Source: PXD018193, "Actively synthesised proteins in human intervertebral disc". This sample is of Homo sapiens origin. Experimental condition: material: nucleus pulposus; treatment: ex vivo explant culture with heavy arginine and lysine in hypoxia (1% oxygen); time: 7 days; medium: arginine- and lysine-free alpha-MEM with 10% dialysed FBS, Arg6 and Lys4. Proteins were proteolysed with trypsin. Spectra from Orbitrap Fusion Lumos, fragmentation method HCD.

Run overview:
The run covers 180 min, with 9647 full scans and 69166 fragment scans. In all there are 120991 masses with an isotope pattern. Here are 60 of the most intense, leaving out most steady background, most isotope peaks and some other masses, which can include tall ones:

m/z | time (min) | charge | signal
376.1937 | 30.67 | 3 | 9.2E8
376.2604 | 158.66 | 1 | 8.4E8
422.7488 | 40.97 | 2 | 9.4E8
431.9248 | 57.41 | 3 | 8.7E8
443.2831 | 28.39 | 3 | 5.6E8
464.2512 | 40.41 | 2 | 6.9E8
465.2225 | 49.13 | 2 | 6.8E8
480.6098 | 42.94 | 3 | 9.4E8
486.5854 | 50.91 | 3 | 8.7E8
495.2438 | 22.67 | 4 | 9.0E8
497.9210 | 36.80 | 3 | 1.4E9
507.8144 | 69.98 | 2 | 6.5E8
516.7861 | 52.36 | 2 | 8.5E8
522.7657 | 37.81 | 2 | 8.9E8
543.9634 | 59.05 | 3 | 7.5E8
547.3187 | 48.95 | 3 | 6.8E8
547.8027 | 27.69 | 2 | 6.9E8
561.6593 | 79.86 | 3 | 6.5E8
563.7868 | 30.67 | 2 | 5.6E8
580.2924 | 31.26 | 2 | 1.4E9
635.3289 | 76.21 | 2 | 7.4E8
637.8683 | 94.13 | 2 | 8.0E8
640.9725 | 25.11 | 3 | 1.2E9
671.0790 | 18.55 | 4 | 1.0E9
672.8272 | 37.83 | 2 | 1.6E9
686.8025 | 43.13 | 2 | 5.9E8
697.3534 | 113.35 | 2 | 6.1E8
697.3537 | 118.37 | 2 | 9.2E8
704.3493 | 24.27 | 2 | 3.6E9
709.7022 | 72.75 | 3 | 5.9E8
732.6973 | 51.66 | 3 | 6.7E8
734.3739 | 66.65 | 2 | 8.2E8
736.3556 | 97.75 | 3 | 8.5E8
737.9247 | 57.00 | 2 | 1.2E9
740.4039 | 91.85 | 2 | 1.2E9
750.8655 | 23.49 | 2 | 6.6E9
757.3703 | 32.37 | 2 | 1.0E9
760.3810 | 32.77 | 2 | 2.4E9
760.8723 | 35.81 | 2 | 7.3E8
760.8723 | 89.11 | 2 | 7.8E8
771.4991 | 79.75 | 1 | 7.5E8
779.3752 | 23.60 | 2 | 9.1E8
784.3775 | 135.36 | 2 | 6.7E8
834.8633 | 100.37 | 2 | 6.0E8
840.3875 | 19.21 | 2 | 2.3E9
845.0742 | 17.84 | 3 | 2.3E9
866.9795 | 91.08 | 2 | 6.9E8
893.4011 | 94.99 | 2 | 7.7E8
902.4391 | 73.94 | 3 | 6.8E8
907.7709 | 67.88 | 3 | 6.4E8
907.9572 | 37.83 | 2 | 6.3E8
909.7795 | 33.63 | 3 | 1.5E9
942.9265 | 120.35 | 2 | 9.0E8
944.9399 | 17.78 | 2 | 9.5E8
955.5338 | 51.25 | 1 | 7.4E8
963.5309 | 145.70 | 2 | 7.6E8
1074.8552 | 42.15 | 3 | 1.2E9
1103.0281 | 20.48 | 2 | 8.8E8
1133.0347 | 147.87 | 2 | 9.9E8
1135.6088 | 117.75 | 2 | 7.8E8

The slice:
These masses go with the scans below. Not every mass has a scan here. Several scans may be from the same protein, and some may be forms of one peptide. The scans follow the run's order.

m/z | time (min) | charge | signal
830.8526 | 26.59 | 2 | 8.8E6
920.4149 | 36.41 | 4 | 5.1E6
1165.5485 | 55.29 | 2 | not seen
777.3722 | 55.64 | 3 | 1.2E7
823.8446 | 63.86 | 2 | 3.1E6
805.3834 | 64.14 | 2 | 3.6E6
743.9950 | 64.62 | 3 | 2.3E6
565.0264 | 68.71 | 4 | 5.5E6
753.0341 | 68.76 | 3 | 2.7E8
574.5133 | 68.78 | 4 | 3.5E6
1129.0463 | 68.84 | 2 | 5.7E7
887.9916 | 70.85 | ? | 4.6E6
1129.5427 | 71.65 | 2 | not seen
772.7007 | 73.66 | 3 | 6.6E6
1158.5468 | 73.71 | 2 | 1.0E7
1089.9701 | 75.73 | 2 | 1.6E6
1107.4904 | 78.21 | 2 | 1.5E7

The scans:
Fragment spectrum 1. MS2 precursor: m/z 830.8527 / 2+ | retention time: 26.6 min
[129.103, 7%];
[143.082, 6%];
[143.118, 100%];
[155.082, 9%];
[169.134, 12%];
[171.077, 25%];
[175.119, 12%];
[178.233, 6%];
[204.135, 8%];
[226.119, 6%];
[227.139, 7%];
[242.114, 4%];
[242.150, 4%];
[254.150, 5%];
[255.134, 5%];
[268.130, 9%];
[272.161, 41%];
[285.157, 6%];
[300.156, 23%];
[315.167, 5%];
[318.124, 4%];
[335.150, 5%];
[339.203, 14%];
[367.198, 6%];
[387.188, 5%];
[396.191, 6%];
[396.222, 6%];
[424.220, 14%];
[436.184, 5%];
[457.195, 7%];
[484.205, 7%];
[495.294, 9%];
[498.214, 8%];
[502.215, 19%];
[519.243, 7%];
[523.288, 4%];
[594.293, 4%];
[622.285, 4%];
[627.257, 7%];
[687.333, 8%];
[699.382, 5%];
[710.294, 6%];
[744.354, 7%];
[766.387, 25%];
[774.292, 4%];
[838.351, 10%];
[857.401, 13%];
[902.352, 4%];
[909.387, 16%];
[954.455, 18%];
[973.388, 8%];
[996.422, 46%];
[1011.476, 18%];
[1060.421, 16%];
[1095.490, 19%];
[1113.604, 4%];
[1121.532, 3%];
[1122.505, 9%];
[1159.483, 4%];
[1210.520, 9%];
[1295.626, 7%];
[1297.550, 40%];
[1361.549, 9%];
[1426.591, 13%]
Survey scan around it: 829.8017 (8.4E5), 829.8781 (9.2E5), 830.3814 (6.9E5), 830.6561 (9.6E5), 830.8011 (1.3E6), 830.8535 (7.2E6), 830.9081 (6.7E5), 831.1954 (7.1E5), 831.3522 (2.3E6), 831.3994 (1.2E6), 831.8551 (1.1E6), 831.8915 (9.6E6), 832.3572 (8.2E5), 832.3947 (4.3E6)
Peak identities: 143.12 a1 | 175.12 y1 | 272.16 a2 | 300.16 b2 | 318.12 y2-NH3 | 335.15 y2 | 387.19 b3 | 484.21 b4-H2O | 498.21 y3 | 502.22 b4 | 627.26 y4 | 710.29 y5-CH4SO | 774.29 y5 | 838.35 y6-CH4SO | 902.35 y6 | 909.39 y7-CH4SO | 973.39 y7 | 996.42 y8-CH4SO | 1060.42 y8 | 1095.49 y9-CH4SO | 1159.48 y9 | 1210.52 y10-CH4SO | 1297.55 y11-CH4SO | 1361.55 y11 | 1426.59 y12-CH4SO
Top hit: [+57.0215]-LESDVSAQM[+15.9949]EYC[+57.0215]R
Match confidence: more likely than not, 70%
Could also be: n/a
From: Fibrinogen beta chain (FGB, P02675), if the peptide is right

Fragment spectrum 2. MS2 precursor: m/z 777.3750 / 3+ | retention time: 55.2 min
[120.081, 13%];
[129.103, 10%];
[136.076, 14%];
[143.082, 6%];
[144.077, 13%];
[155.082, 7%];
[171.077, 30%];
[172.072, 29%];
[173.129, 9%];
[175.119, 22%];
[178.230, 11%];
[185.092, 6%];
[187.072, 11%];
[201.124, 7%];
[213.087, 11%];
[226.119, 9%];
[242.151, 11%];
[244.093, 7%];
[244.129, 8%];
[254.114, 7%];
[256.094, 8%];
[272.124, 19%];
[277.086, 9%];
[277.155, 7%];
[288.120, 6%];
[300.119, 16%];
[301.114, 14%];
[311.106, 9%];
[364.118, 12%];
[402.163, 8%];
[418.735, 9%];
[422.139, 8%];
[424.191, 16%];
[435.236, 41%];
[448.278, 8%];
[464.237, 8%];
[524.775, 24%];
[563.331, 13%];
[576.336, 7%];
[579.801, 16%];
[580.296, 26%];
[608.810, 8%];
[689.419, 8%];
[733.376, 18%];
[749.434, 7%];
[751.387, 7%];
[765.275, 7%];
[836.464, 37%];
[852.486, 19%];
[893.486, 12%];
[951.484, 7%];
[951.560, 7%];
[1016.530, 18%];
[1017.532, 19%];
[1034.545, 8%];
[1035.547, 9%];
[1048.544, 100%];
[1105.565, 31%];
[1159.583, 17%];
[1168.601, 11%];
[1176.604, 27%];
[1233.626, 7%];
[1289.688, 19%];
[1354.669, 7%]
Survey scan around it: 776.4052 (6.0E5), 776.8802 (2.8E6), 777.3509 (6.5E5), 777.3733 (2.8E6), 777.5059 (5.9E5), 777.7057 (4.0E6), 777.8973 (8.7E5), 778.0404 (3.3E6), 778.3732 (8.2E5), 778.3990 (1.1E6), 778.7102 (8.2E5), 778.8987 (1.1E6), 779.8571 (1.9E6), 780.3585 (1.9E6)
Peak identities: 136.08 Imm-Y | 144.08 a2 | 172.07 b2 | 175.12 y1 | 185.09 int. PD-CO | 187.07 int. GE | 213.09 int. PD | 226.12 int. QP | 242.15 int. IQ | 277.09 int. EM[+15.9949] | 277.16 int. YL | 288.12 int. GET | 300.12 int. PDS | 301.11 b3 | 311.11 int. M[+15.9949]Y | 364.12 int. SEM[+15.9949] | 402.16 b4 | 418.74 y7²⁺ | 424.19 int. M[+15.9949]YL | 435.24 y3 | 524.78 y9²⁺ | 563.33 y4 | 579.80 y10-H2O²⁺ | 580.30 y10-NH3²⁺ | 749.43 y6 | 765.28 b7 | 836.46 y7 | 951.48 y8 | 1048.54 y9 | 1159.58 y10-NH3 | 1176.60 y10 | 1289.69 y11
Top hit: [+57.0215]-GGETSEM[+15.9949]YLIQPDSSVKPYR
Match confidence: more likely than not, 75%
Could also be: n/a
From: Fibrinogen beta chain (FGB, P02675), if the peptide is right

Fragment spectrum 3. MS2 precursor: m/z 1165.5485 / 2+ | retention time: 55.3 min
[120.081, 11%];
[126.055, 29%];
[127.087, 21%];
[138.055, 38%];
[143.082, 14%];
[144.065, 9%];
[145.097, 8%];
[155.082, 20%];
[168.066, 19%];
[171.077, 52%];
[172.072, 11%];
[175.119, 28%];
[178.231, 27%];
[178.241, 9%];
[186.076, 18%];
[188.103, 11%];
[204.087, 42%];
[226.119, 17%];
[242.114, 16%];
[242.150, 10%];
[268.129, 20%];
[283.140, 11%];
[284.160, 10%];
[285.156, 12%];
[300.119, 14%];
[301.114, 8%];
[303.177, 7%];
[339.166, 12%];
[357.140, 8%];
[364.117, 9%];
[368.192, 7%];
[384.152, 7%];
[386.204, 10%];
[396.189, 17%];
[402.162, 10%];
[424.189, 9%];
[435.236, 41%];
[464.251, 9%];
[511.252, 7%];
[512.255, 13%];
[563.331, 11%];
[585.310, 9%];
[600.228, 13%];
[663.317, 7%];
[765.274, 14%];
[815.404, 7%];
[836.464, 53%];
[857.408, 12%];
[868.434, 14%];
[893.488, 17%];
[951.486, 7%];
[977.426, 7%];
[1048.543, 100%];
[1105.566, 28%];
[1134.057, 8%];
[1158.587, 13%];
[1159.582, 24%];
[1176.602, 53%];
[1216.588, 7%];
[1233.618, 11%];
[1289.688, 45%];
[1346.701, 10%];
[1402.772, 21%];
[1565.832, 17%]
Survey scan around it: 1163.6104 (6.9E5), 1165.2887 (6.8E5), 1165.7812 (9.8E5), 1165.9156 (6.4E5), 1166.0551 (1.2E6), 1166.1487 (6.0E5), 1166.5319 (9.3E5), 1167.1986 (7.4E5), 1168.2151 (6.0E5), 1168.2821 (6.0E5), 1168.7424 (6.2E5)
Peak identities: 172.07 b2 | 175.12 y1 | 226.12 int. QP | 242.15 int. IQ | 300.12 int. PDS | 301.11 b3 | 364.12 int. SEM[+15.9949] | 384.15 b4-H2O | 402.16 b4 | 424.19 int. M[+15.9949]YL | 435.24 y3 | 563.33 y4 | 600.23 b6-H2O | 765.27 b7 | 836.46 y7 | 951.49 y8 | 977.43 b9-CH4SO | 1048.54 y9 | 1158.59 y10-H2O | 1159.58 y10-NH3 | 1176.60 y10 | 1289.69 y11 | 1402.77 y12 | 1565.83 y13
Top hit: [+57.0215]-GGETSEM[+15.9949]YLIQPDSSVKPYR
Match confidence: more likely than not, 70%
Could also be: n/a
From: Fibrinogen beta chain (FGB, P02675), if the peptide is right

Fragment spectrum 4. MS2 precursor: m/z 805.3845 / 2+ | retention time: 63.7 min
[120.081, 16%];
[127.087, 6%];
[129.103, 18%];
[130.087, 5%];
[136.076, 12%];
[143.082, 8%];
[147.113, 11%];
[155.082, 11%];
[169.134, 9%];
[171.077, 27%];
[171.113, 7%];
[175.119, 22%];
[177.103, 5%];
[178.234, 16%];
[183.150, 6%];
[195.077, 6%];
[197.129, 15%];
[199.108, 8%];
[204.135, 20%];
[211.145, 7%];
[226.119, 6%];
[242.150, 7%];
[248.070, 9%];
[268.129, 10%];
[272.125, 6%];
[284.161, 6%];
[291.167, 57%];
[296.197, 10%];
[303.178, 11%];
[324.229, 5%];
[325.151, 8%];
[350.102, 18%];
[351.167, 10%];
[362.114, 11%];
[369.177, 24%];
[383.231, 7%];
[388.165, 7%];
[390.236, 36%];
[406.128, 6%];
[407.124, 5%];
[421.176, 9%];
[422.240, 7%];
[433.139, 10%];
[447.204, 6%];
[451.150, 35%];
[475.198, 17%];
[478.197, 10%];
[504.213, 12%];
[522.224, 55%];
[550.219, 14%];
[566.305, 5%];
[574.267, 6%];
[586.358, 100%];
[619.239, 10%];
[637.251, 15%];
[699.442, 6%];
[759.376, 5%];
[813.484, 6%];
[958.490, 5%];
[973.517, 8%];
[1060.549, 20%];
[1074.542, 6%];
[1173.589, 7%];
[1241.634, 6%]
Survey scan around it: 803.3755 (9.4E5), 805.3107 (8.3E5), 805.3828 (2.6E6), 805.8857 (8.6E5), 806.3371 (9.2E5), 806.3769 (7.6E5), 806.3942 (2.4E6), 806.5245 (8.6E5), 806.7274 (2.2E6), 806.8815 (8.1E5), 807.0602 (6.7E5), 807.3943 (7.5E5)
Peak identities: 129.10 y1-H2O | 130.09 y1-NH3 | 147.11 y1 | 169.13 int. PV-CO | 171.11 a2 | 183.15 int. IP-CO | 197.13 int. PV | 199.11 b2 | 204.14 y2 | 211.15 int. IP | 248.07 int. SC[+57.0215] | 291.17 y3 | 296.20 int. PVV | 350.10 b3 | 362.11 int. SC[+57.0215]N | 383.23 int. PVVS | 388.17 int. C[+57.0215]NI | 390.24 y4 | 433.14 b4-H2O | 451.15 b4 | 475.20 int. SC[+57.0215]NI | 522.22 a5 | 550.22 b5 | 586.36 y6 | 619.24 b6-H2O | 637.25 b6 | 699.44 y7 | 813.48 y8 | 973.52 y9 | 1060.55 y10
Top hit: TPC[+47.9847]TVSC[+57.0215]NIPVVSGK
Match confidence: highly likely, 90%
Could also be: n/a
From: Fibrinogen beta chain (FGB, P02675)

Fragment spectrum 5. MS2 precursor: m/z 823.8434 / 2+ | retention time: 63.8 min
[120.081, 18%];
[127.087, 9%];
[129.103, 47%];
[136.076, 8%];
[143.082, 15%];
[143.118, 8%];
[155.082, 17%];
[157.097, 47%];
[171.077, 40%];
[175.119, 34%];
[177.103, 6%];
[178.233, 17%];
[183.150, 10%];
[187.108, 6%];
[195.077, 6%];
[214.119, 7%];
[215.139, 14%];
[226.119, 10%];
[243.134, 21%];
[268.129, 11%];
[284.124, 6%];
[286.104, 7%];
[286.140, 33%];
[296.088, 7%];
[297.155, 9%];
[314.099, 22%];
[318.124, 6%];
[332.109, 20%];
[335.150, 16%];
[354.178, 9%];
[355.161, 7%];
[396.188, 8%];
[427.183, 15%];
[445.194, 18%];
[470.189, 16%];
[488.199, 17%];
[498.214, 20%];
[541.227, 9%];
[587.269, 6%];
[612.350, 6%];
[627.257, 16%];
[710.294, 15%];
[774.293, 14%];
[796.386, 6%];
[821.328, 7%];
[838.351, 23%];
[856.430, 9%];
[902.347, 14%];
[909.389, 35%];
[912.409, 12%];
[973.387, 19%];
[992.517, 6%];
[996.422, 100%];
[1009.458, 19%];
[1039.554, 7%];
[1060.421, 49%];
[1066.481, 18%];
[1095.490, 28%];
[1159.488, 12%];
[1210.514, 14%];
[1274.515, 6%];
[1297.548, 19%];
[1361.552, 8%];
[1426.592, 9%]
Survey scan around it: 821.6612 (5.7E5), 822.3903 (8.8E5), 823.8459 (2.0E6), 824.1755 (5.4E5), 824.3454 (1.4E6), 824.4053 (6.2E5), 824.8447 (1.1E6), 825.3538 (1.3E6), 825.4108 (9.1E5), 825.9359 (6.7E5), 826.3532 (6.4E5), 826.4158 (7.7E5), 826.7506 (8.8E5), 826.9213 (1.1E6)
Peak identities: 129.10 a1 | 136.08 Imm-Y | 157.10 b1 | 175.12 y1 | 268.13 b2-H2O | 286.14 b2 | 314.10 int. ESD-H2O | 318.12 y2-NH3 | 332.11 int. ESD | 335.15 y2 | 355.16 b3-H2O | 470.19 b4-H2O | 488.20 b4 | 498.21 y3 | 587.27 b5 | 627.26 y4 | 710.29 y5-CH4SO | 774.29 y5 | 838.35 y6-CH4SO | 902.35 y6 | 909.39 y7-CH4SO | 973.39 y7 | 996.42 y8-CH4SO | 1060.42 y8 | 1095.49 y9-CH4SO | 1159.49 y9 | 1210.51 y10-CH4SO | 1274.52 y10 | 1297.55 y11-CH4SO | 1361.55 y11 | 1426.59 y12-CH4SO
Top hit: [+43.0058]-LESDVSAQM[+15.9949]EYC[+57.0215]R
Match confidence: highly likely, 90%
Could also be: n/a
From: Fibrinogen beta chain (FGB, P02675)

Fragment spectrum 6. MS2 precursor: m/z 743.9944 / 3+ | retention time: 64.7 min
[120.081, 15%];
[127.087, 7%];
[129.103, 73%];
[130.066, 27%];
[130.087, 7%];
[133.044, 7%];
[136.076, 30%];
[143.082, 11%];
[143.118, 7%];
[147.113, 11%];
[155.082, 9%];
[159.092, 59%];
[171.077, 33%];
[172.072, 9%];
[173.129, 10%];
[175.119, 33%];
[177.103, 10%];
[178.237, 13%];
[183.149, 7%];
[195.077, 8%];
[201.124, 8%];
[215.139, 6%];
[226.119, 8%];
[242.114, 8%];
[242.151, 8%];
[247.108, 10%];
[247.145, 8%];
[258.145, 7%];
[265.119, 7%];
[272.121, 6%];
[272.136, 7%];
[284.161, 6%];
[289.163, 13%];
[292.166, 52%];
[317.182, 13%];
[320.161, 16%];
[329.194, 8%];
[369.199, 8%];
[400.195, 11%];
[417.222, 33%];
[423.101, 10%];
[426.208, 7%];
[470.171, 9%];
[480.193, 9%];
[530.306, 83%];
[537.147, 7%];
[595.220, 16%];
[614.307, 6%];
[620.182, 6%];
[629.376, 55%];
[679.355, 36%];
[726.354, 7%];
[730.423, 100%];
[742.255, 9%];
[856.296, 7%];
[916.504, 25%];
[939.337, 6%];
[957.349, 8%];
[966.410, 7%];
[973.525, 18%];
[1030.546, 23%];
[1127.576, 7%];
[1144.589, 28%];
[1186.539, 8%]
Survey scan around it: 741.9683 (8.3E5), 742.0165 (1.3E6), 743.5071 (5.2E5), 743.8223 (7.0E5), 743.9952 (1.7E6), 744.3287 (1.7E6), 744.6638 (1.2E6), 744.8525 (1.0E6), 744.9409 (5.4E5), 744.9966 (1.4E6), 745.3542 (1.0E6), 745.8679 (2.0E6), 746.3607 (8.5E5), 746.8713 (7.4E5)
Peak identities: 129.10 a1 | 133.04 Imm-C(cam) | 136.08 Imm-Y | 159.09 Imm-W | 172.07 int. NG | 173.13 int. TV-CO | 175.12 y1 | 201.12 int. TV | 242.15 int. IQ | 272.14 y2-NH3 | 289.16 y2 | 292.17 a2 | 320.16 b2 | 400.20 y3-NH3 | 417.22 y3 | 423.10 int. C[+57.0215]DM[+15.9949] | 480.19 b3 | 530.31 y4 | 537.15 int. C[+57.0215]DM[+15.9949]N | 595.22 b4 | 629.38 y5 | 730.42 y6 | 742.26 b5 | 856.30 b6 | 916.50 y7 | 939.34 b7-H2O | 957.35 b7 | 973.53 y8 | 1030.55 y9 | 1144.59 y10
Top hit: [+57.0215]-VYC[+57.0215]DM[+15.9949]NTENGGWTVIQNR
Match confidence: more likely than not, 70%
Could also be: n/a
From: Fibrinogen beta chain (FGB, P02675), if the peptide is right

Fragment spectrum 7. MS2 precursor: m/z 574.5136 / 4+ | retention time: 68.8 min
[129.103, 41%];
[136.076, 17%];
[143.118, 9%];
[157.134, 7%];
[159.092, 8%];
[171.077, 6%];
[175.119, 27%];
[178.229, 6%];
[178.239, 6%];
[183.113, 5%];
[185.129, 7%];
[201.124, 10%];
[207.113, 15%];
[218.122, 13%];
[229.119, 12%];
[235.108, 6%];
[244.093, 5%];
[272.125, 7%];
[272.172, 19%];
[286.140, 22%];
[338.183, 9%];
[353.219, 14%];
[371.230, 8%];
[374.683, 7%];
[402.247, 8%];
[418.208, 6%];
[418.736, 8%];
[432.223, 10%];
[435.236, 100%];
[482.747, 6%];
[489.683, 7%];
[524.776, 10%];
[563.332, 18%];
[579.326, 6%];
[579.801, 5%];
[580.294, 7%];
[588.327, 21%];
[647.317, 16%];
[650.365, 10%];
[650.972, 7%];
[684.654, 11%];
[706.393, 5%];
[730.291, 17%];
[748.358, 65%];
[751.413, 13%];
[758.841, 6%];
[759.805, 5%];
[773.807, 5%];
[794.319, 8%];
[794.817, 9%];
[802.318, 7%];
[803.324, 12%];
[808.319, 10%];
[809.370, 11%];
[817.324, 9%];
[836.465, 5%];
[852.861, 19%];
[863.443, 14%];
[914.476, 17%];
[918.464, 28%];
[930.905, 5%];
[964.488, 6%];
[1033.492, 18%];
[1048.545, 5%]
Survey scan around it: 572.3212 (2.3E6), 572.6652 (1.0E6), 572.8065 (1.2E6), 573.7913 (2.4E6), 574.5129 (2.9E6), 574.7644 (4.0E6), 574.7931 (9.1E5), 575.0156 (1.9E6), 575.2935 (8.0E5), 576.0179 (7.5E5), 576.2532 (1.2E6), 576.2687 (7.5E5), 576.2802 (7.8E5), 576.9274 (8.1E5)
Peak identities: 136.08 Imm-Y | 175.12 y1 | 218.12 y3²⁺ | 244.09 b3 | 338.18 y2 | 418.21 y3-NH3 | 418.74 y7²⁺ | 435.24 y3 | 524.78 y9²⁺ | 563.33 y4 | 579.80 y10-H2O²⁺ | 580.29 y10-NH3²⁺ | 650.97 y16³⁺ | 684.65 y17³⁺ | 836.47 y7 | 930.91 b17²⁺ | 1048.55 y9
Top hit: GGETSEMYLIQPDSSVKPYR with a calcium ion in place of two protons (+37.947 Da); the site is not settled
Match confidence: about even, 40%
Could also be: n/a
From: Fibrinogen beta chain (FGB, P02675), if the peptide is right

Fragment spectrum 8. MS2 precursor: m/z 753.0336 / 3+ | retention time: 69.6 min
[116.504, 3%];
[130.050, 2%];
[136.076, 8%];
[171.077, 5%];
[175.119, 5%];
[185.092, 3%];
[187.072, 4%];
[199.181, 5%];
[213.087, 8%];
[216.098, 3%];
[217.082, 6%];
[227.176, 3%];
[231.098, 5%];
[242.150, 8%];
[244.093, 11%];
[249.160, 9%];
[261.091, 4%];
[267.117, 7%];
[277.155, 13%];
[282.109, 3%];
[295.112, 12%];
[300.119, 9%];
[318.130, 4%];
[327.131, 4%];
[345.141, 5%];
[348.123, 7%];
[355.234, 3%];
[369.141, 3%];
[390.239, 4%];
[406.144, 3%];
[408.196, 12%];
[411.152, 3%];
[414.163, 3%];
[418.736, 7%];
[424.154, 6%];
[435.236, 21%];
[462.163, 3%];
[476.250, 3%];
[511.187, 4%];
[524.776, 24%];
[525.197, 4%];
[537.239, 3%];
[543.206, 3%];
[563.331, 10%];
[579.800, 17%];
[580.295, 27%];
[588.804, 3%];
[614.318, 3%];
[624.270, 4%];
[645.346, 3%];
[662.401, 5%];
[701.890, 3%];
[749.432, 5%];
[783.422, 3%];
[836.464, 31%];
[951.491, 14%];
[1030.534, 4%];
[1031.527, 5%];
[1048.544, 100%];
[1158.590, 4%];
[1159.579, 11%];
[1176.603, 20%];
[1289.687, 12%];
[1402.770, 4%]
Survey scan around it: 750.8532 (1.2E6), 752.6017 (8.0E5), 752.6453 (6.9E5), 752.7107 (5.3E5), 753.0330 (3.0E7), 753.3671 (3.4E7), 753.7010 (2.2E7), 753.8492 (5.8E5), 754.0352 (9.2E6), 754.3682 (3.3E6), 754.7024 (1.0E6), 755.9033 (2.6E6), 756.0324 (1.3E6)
Peak identities: 136.08 Imm-Y | 175.12 y1 | 185.09 int. PD-CO | 187.07 int. GE | 199.18 int. LI-CO | 213.09 int. PD | 216.10 a3 | 217.08 int. SE | 227.18 int. LI | 231.10 int. ET | 242.15 int. IQ | 244.09 b3 | 249.16 int. YL-CO | 261.09 int. EM | 267.12 int. MY-CO | 277.16 int. YL | 282.11 int. PDS-H2O | 295.11 int. MY | 300.12 int. PDS | 318.13 int. ETS | 327.13 b4-H2O | 345.14 b4 | 348.12 int. SEM | 355.23 int. LIQ | 390.24 int. YLI | 406.14 int. EMY-H2O | 408.20 int. MYL | 414.16 b5-H2O | 418.74 y7²⁺ | 424.15 int. EMY | 435.24 y3 | 476.25 y8²⁺ | 511.19 int. SEMY | 524.78 y9²⁺ | 537.24 int. EMYL | 543.21 b6-H2O | 563.33 y4 | 579.80 y10-H2O²⁺ | 580.30 y10-NH3²⁺ | 588.80 y10²⁺ | 614.32 int. PDSSVK | 645.35 y11²⁺ | 662.40 y5 | 701.89 y12²⁺ | 749.43 y6 | 783.42 y13²⁺ | 836.46 y7 | 951.49 y8 | 1030.53 y9-H2O | 1031.53 y9-NH3 | 1048.54 y9 | 1158.59 y10-H2O | 1159.58 y10-NH3 | 1176.60 y10 | 1289.69 y11 | 1402.77 y12
Top hit: GGETSEMYLIQPDSSVKPYR
Match confidence: almost certain, 99%
Could also be: n/a
From: Fibrinogen beta chain (FGB, P02675)

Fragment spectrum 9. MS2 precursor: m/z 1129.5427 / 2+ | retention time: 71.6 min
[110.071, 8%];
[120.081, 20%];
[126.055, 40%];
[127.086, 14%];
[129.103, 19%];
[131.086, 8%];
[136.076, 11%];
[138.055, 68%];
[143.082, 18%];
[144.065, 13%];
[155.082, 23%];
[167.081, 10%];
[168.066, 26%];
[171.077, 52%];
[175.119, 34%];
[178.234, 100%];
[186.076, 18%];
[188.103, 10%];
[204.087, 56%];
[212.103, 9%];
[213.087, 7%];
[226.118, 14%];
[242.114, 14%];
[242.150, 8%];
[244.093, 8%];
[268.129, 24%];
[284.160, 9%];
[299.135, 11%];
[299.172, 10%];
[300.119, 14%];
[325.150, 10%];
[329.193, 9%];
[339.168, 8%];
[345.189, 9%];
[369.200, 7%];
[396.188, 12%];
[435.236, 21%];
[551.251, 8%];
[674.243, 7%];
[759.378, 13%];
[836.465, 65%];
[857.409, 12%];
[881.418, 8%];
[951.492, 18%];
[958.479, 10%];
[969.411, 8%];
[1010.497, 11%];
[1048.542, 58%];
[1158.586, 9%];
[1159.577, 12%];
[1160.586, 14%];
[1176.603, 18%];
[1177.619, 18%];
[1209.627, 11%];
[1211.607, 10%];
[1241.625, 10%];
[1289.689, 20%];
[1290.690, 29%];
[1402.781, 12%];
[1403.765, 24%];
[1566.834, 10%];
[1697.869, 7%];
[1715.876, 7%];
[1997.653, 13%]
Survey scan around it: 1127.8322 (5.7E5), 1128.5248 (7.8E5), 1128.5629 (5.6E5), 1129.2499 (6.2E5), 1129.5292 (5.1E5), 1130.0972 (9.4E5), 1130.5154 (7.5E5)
Peak identities: 136.08 Imm-Y | 175.12 y1 | 244.09 b3 | 300.12 int. PDS | 435.24 y3 | 674.24 b7-H2O | 836.47 y7 | 951.49 y8 | 1048.54 y9 | 1158.59 y10-H2O | 1159.58 y10-NH3 | 1160.59 y10-NH3 iso1 | 1176.60 y10 | 1289.69 y11 | 1290.69 y11 iso1 | 1402.78 y12
Top hit: GGETSEMYLIQPDSSVKPYR via the M+1 peak
Match confidence: about even, 60%
Could also be: n/a
From: Fibrinogen beta chain (FGB, P02675), if the peptide is right

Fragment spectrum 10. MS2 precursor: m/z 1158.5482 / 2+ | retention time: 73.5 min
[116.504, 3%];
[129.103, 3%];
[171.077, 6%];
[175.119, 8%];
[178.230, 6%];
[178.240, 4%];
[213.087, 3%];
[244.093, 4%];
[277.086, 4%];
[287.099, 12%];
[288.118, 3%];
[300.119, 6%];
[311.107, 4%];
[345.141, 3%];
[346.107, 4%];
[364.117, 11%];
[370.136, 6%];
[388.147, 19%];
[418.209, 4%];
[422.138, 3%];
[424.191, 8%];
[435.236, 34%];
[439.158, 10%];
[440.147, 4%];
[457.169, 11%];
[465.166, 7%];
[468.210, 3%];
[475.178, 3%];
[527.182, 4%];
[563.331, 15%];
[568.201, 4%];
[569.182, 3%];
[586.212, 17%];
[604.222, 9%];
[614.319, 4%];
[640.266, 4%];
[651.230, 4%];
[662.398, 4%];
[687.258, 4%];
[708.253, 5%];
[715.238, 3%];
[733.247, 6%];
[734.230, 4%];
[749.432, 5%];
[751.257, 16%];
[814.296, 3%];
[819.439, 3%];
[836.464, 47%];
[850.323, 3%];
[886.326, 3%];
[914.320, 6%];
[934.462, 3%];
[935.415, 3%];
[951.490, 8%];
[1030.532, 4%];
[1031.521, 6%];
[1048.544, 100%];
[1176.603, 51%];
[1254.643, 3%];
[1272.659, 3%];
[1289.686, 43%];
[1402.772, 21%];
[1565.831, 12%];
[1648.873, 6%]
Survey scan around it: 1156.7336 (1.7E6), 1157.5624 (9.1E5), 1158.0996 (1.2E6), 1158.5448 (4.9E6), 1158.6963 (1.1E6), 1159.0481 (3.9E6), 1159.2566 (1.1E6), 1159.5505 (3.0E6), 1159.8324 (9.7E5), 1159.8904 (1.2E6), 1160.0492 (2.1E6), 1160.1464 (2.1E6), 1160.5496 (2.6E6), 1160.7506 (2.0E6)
Against scan 8, this peptide measures about 59.00 Da heavier. The peaks in common include scan 8's y5, y6, y7, y8, y9, y10, y11 and y12.
Peak identities: 175.12 y1 | 213.09 int. PD | 277.09 int. EM[+15.9949] | 287.10 b3 | 288.12 int. GET | 300.12 int. PDS | 311.11 int. M[+15.9949]Y | 346.11 int. SEM[+15.9949]-H2O | 364.12 int. SEM[+15.9949] | 370.14 b4-H2O | 388.15 b4 | 418.21 y3-NH3 | 422.14 int. EM[+15.9949]Y-H2O | 424.19 int. M[+15.9949]YL | 435.24 y3 | 440.15 int. EM[+15.9949]Y | 457.17 b5-H2O | 465.17 int. TSEM[+15.9949] | 475.18 b5 | 527.18 int. SEM[+15.9949]Y | 563.33 y4 | 586.21 b6-H2O | 604.22 b6 | 614.32 int. PDSSVK | 662.40 y5 | 687.26 b7-CH4SO | 733.25 b7-H2O | 749.43 y6 | 751.26 b7 | 819.44 y7-NH3 | 836.46 y7 | 850.32 b8-CH4SO | 886.33 a8 | 914.32 b8 | 934.46 y8-NH3 | 951.49 y8 | 1030.53 y9-H2O | 1031.52 y9-NH3 | 1048.54 y9 | 1176.60 y10 | 1272.66 y11-NH3 | 1289.69 y11 | 1402.77 y12 | 1565.83 y13 | 1648.87 y14-CH4SO
Top hit: [+43.0058]-GGETSEM[+15.9949]YLIQPDSSVKPYR
Match confidence: highly likely, 85%
Could also be: n/a
From: Fibrinogen beta chain (FGB, P02675)

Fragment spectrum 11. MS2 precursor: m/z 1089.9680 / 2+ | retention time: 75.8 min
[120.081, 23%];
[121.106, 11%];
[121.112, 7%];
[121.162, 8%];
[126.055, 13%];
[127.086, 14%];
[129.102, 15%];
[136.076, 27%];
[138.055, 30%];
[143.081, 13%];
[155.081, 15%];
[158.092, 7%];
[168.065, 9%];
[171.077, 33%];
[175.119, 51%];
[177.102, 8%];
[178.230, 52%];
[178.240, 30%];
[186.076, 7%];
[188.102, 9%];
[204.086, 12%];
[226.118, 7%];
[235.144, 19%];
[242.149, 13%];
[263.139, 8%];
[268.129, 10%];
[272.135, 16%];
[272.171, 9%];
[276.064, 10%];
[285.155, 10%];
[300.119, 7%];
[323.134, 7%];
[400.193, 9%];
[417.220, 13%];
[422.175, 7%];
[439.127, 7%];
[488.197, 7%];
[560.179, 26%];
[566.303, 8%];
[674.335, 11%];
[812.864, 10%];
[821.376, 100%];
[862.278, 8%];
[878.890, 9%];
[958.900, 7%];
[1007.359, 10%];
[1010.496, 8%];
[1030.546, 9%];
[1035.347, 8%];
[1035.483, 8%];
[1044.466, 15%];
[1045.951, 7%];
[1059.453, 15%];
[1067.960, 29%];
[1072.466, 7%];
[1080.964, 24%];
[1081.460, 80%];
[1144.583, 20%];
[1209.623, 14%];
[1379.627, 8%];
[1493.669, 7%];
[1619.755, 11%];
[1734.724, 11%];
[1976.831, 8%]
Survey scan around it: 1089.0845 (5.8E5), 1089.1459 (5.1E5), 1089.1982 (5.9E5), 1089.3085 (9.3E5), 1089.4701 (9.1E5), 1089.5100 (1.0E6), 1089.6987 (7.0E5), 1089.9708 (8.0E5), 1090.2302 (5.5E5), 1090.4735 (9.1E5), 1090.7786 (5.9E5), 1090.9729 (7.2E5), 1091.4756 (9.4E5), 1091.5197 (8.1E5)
Peak identities: 136.08 Imm-Y | 158.09 y1-NH3 | 175.12 y1 | 235.14 a2 | 263.14 b2 | 272.14 y2-NH3 | 400.19 y3-NH3 | 417.22 y3 | 560.18 b4 | 878.89 y15²⁺ | 958.90 y16²⁺ | 1007.36 a8 | 1030.55 y9 | 1035.35 b8 | 1080.96 precursor-H2O²⁺ | 1081.46 precursor-NH3²⁺ | 1144.58 y10 | 1619.76 y14
Top hit: VYC[+57.0215]DMNTENGGWTVIQNR + a sodium ion in place of a proton (+21.982 Da) (site open)
Match confidence: about even, 40%
Could also be: n/a
From: Fibrinogen beta chain (FGB, P02675), if the peptide is right

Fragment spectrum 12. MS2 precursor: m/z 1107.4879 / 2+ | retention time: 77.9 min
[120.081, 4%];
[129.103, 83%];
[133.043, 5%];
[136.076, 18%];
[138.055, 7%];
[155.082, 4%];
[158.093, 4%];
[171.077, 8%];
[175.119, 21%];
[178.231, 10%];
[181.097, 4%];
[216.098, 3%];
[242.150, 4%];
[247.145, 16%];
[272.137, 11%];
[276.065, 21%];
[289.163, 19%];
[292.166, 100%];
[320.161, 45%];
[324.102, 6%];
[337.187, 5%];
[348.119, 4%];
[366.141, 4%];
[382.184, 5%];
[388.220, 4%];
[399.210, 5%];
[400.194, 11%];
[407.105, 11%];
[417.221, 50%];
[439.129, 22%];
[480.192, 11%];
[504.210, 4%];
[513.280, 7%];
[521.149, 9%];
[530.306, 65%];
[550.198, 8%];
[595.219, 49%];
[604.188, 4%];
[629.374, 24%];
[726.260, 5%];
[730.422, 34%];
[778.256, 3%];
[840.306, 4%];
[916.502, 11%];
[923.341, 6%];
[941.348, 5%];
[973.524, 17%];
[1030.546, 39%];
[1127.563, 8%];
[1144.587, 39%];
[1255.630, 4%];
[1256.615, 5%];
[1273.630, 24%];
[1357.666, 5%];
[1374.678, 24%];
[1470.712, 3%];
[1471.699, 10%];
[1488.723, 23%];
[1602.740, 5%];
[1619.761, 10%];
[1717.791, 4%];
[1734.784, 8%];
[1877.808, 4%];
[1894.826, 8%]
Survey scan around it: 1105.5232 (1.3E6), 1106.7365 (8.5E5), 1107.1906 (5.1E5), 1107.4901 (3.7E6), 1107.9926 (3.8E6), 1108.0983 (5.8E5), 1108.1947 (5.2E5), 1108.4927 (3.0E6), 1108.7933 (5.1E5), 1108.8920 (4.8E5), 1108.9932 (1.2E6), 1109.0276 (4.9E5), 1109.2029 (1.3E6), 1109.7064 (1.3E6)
Peak identities: 129.10 a1 | 133.04 Imm-C(cam) | 136.08 Imm-Y | 158.09 y1-NH3 | 175.12 y1 | 216.10 int. NT | 242.15 int. IQ | 272.14 y2-NH3 | 276.07 int. C[+57.0215]D | 289.16 y2 | 292.17 a2 | 320.16 b2 | 324.10 int. YC[+57.0215] | 399.21 y3-H2O | 400.19 y3-NH3 | 407.11 int. C[+57.0215]DM | 417.22 y3 | 439.13 int. YC[+57.0215]D | 480.19 b3 | 513.28 y4-NH3 | 521.15 int. C[+57.0215]DMN | 530.31 y4 | 595.22 b4 | 629.37 y5 | 726.26 b5 | 730.42 y6 | 840.31 b6 | 916.50 y7 | 923.34 b7-H2O | 941.35 b7 | 973.52 y8 | 1030.55 y9 | 1127.56 y10-NH3 | 1144.59 y10 | 1255.63 y11-H2O | 1256.62 y11-NH3 | 1273.63 y11 | 1374.68 y12 | 1470.71 y13-H2O | 1471.70 y13-NH3 | 1488.72 y13 | 1602.74 y14-NH3 | 1619.76 y14 | 1734.78 y15 | 1877.81 y16-NH3 | 1894.83 y16
Top hit: [+57.0215]-VYC[+57.0215]DMNTENGGWTVIQNR
Match confidence: more likely than not, 65%
Could also be: n/a
From: Fibrinogen beta chain (FGB, P02675), if the peptide is right

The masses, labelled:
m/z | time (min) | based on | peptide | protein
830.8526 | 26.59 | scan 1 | [+57.0215]-LESDVSAQM[+15.9949]EYC[+57.0215]R (uncertain) | FGB, if the peptide is right
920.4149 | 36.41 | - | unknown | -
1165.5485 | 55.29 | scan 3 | [+57.0215]-GGETSEM[+15.9949]YLIQPDSSVKPYR (uncertain) | FGB, if the peptide is right
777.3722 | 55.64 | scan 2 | [+57.0215]-GGETSEM[+15.9949]YLIQPDSSVKPYR (uncertain) | FGB, if the peptide is right
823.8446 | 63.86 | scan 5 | [+43.0058]-LESDVSAQM[+15.9949]EYC[+57.0215]R | FGB
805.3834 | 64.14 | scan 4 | TPC[+47.9847]TVSC[+57.0215]NIPVVSGK | FGB
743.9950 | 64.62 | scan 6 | [+57.0215]-VYC[+57.0215]DM[+15.9949]NTENGGWTVIQNR (uncertain) | FGB, if the peptide is right
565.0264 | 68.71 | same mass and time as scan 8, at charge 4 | GGETSEMYLIQPDSSVKPYR | FGB
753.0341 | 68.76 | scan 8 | GGETSEMYLIQPDSSVKPYR | FGB
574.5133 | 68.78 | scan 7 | GGETSEMYLIQPDSSVKPYR plus a calcium ion in place of two protons (+37.947 Da), site not determined (only a guess) | FGB, if the peptide is right
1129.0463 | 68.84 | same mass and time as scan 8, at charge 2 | GGETSEMYLIQPDSSVKPYR | FGB
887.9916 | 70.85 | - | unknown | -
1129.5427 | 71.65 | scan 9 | GGETSEMYLIQPDSSVKPYR via the M+1 peak (uncertain) | FGB, if the peptide is right
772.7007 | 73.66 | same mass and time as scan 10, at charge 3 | [+43.0058]-GGETSEM[+15.9949]YLIQPDSSVKPYR | FGB
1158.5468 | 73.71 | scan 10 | [+43.0058]-GGETSEM[+15.9949]YLIQPDSSVKPYR | FGB
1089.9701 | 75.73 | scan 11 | VYC[+57.0215]DMNTENGGWTVIQNR, carrying a sodium ion in place of a proton (+21.982 Da) at an undetermined site (only a guess) | FGB, if the peptide is right
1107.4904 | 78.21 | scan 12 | [+57.0215]-VYC[+57.0215]DMNTENGGWTVIQNR (uncertain) | FGB, if the peptide is right

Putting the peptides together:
- Scans 4, 5, 8 and 10: 3 peptides of Fibrinogen beta chain (FGB, P02675). These scans cover residues 212-239 and 248-267 of its 491 residues. Scans 1, 2, 3, 6, 7, 9, 11 and 12 may belong here too.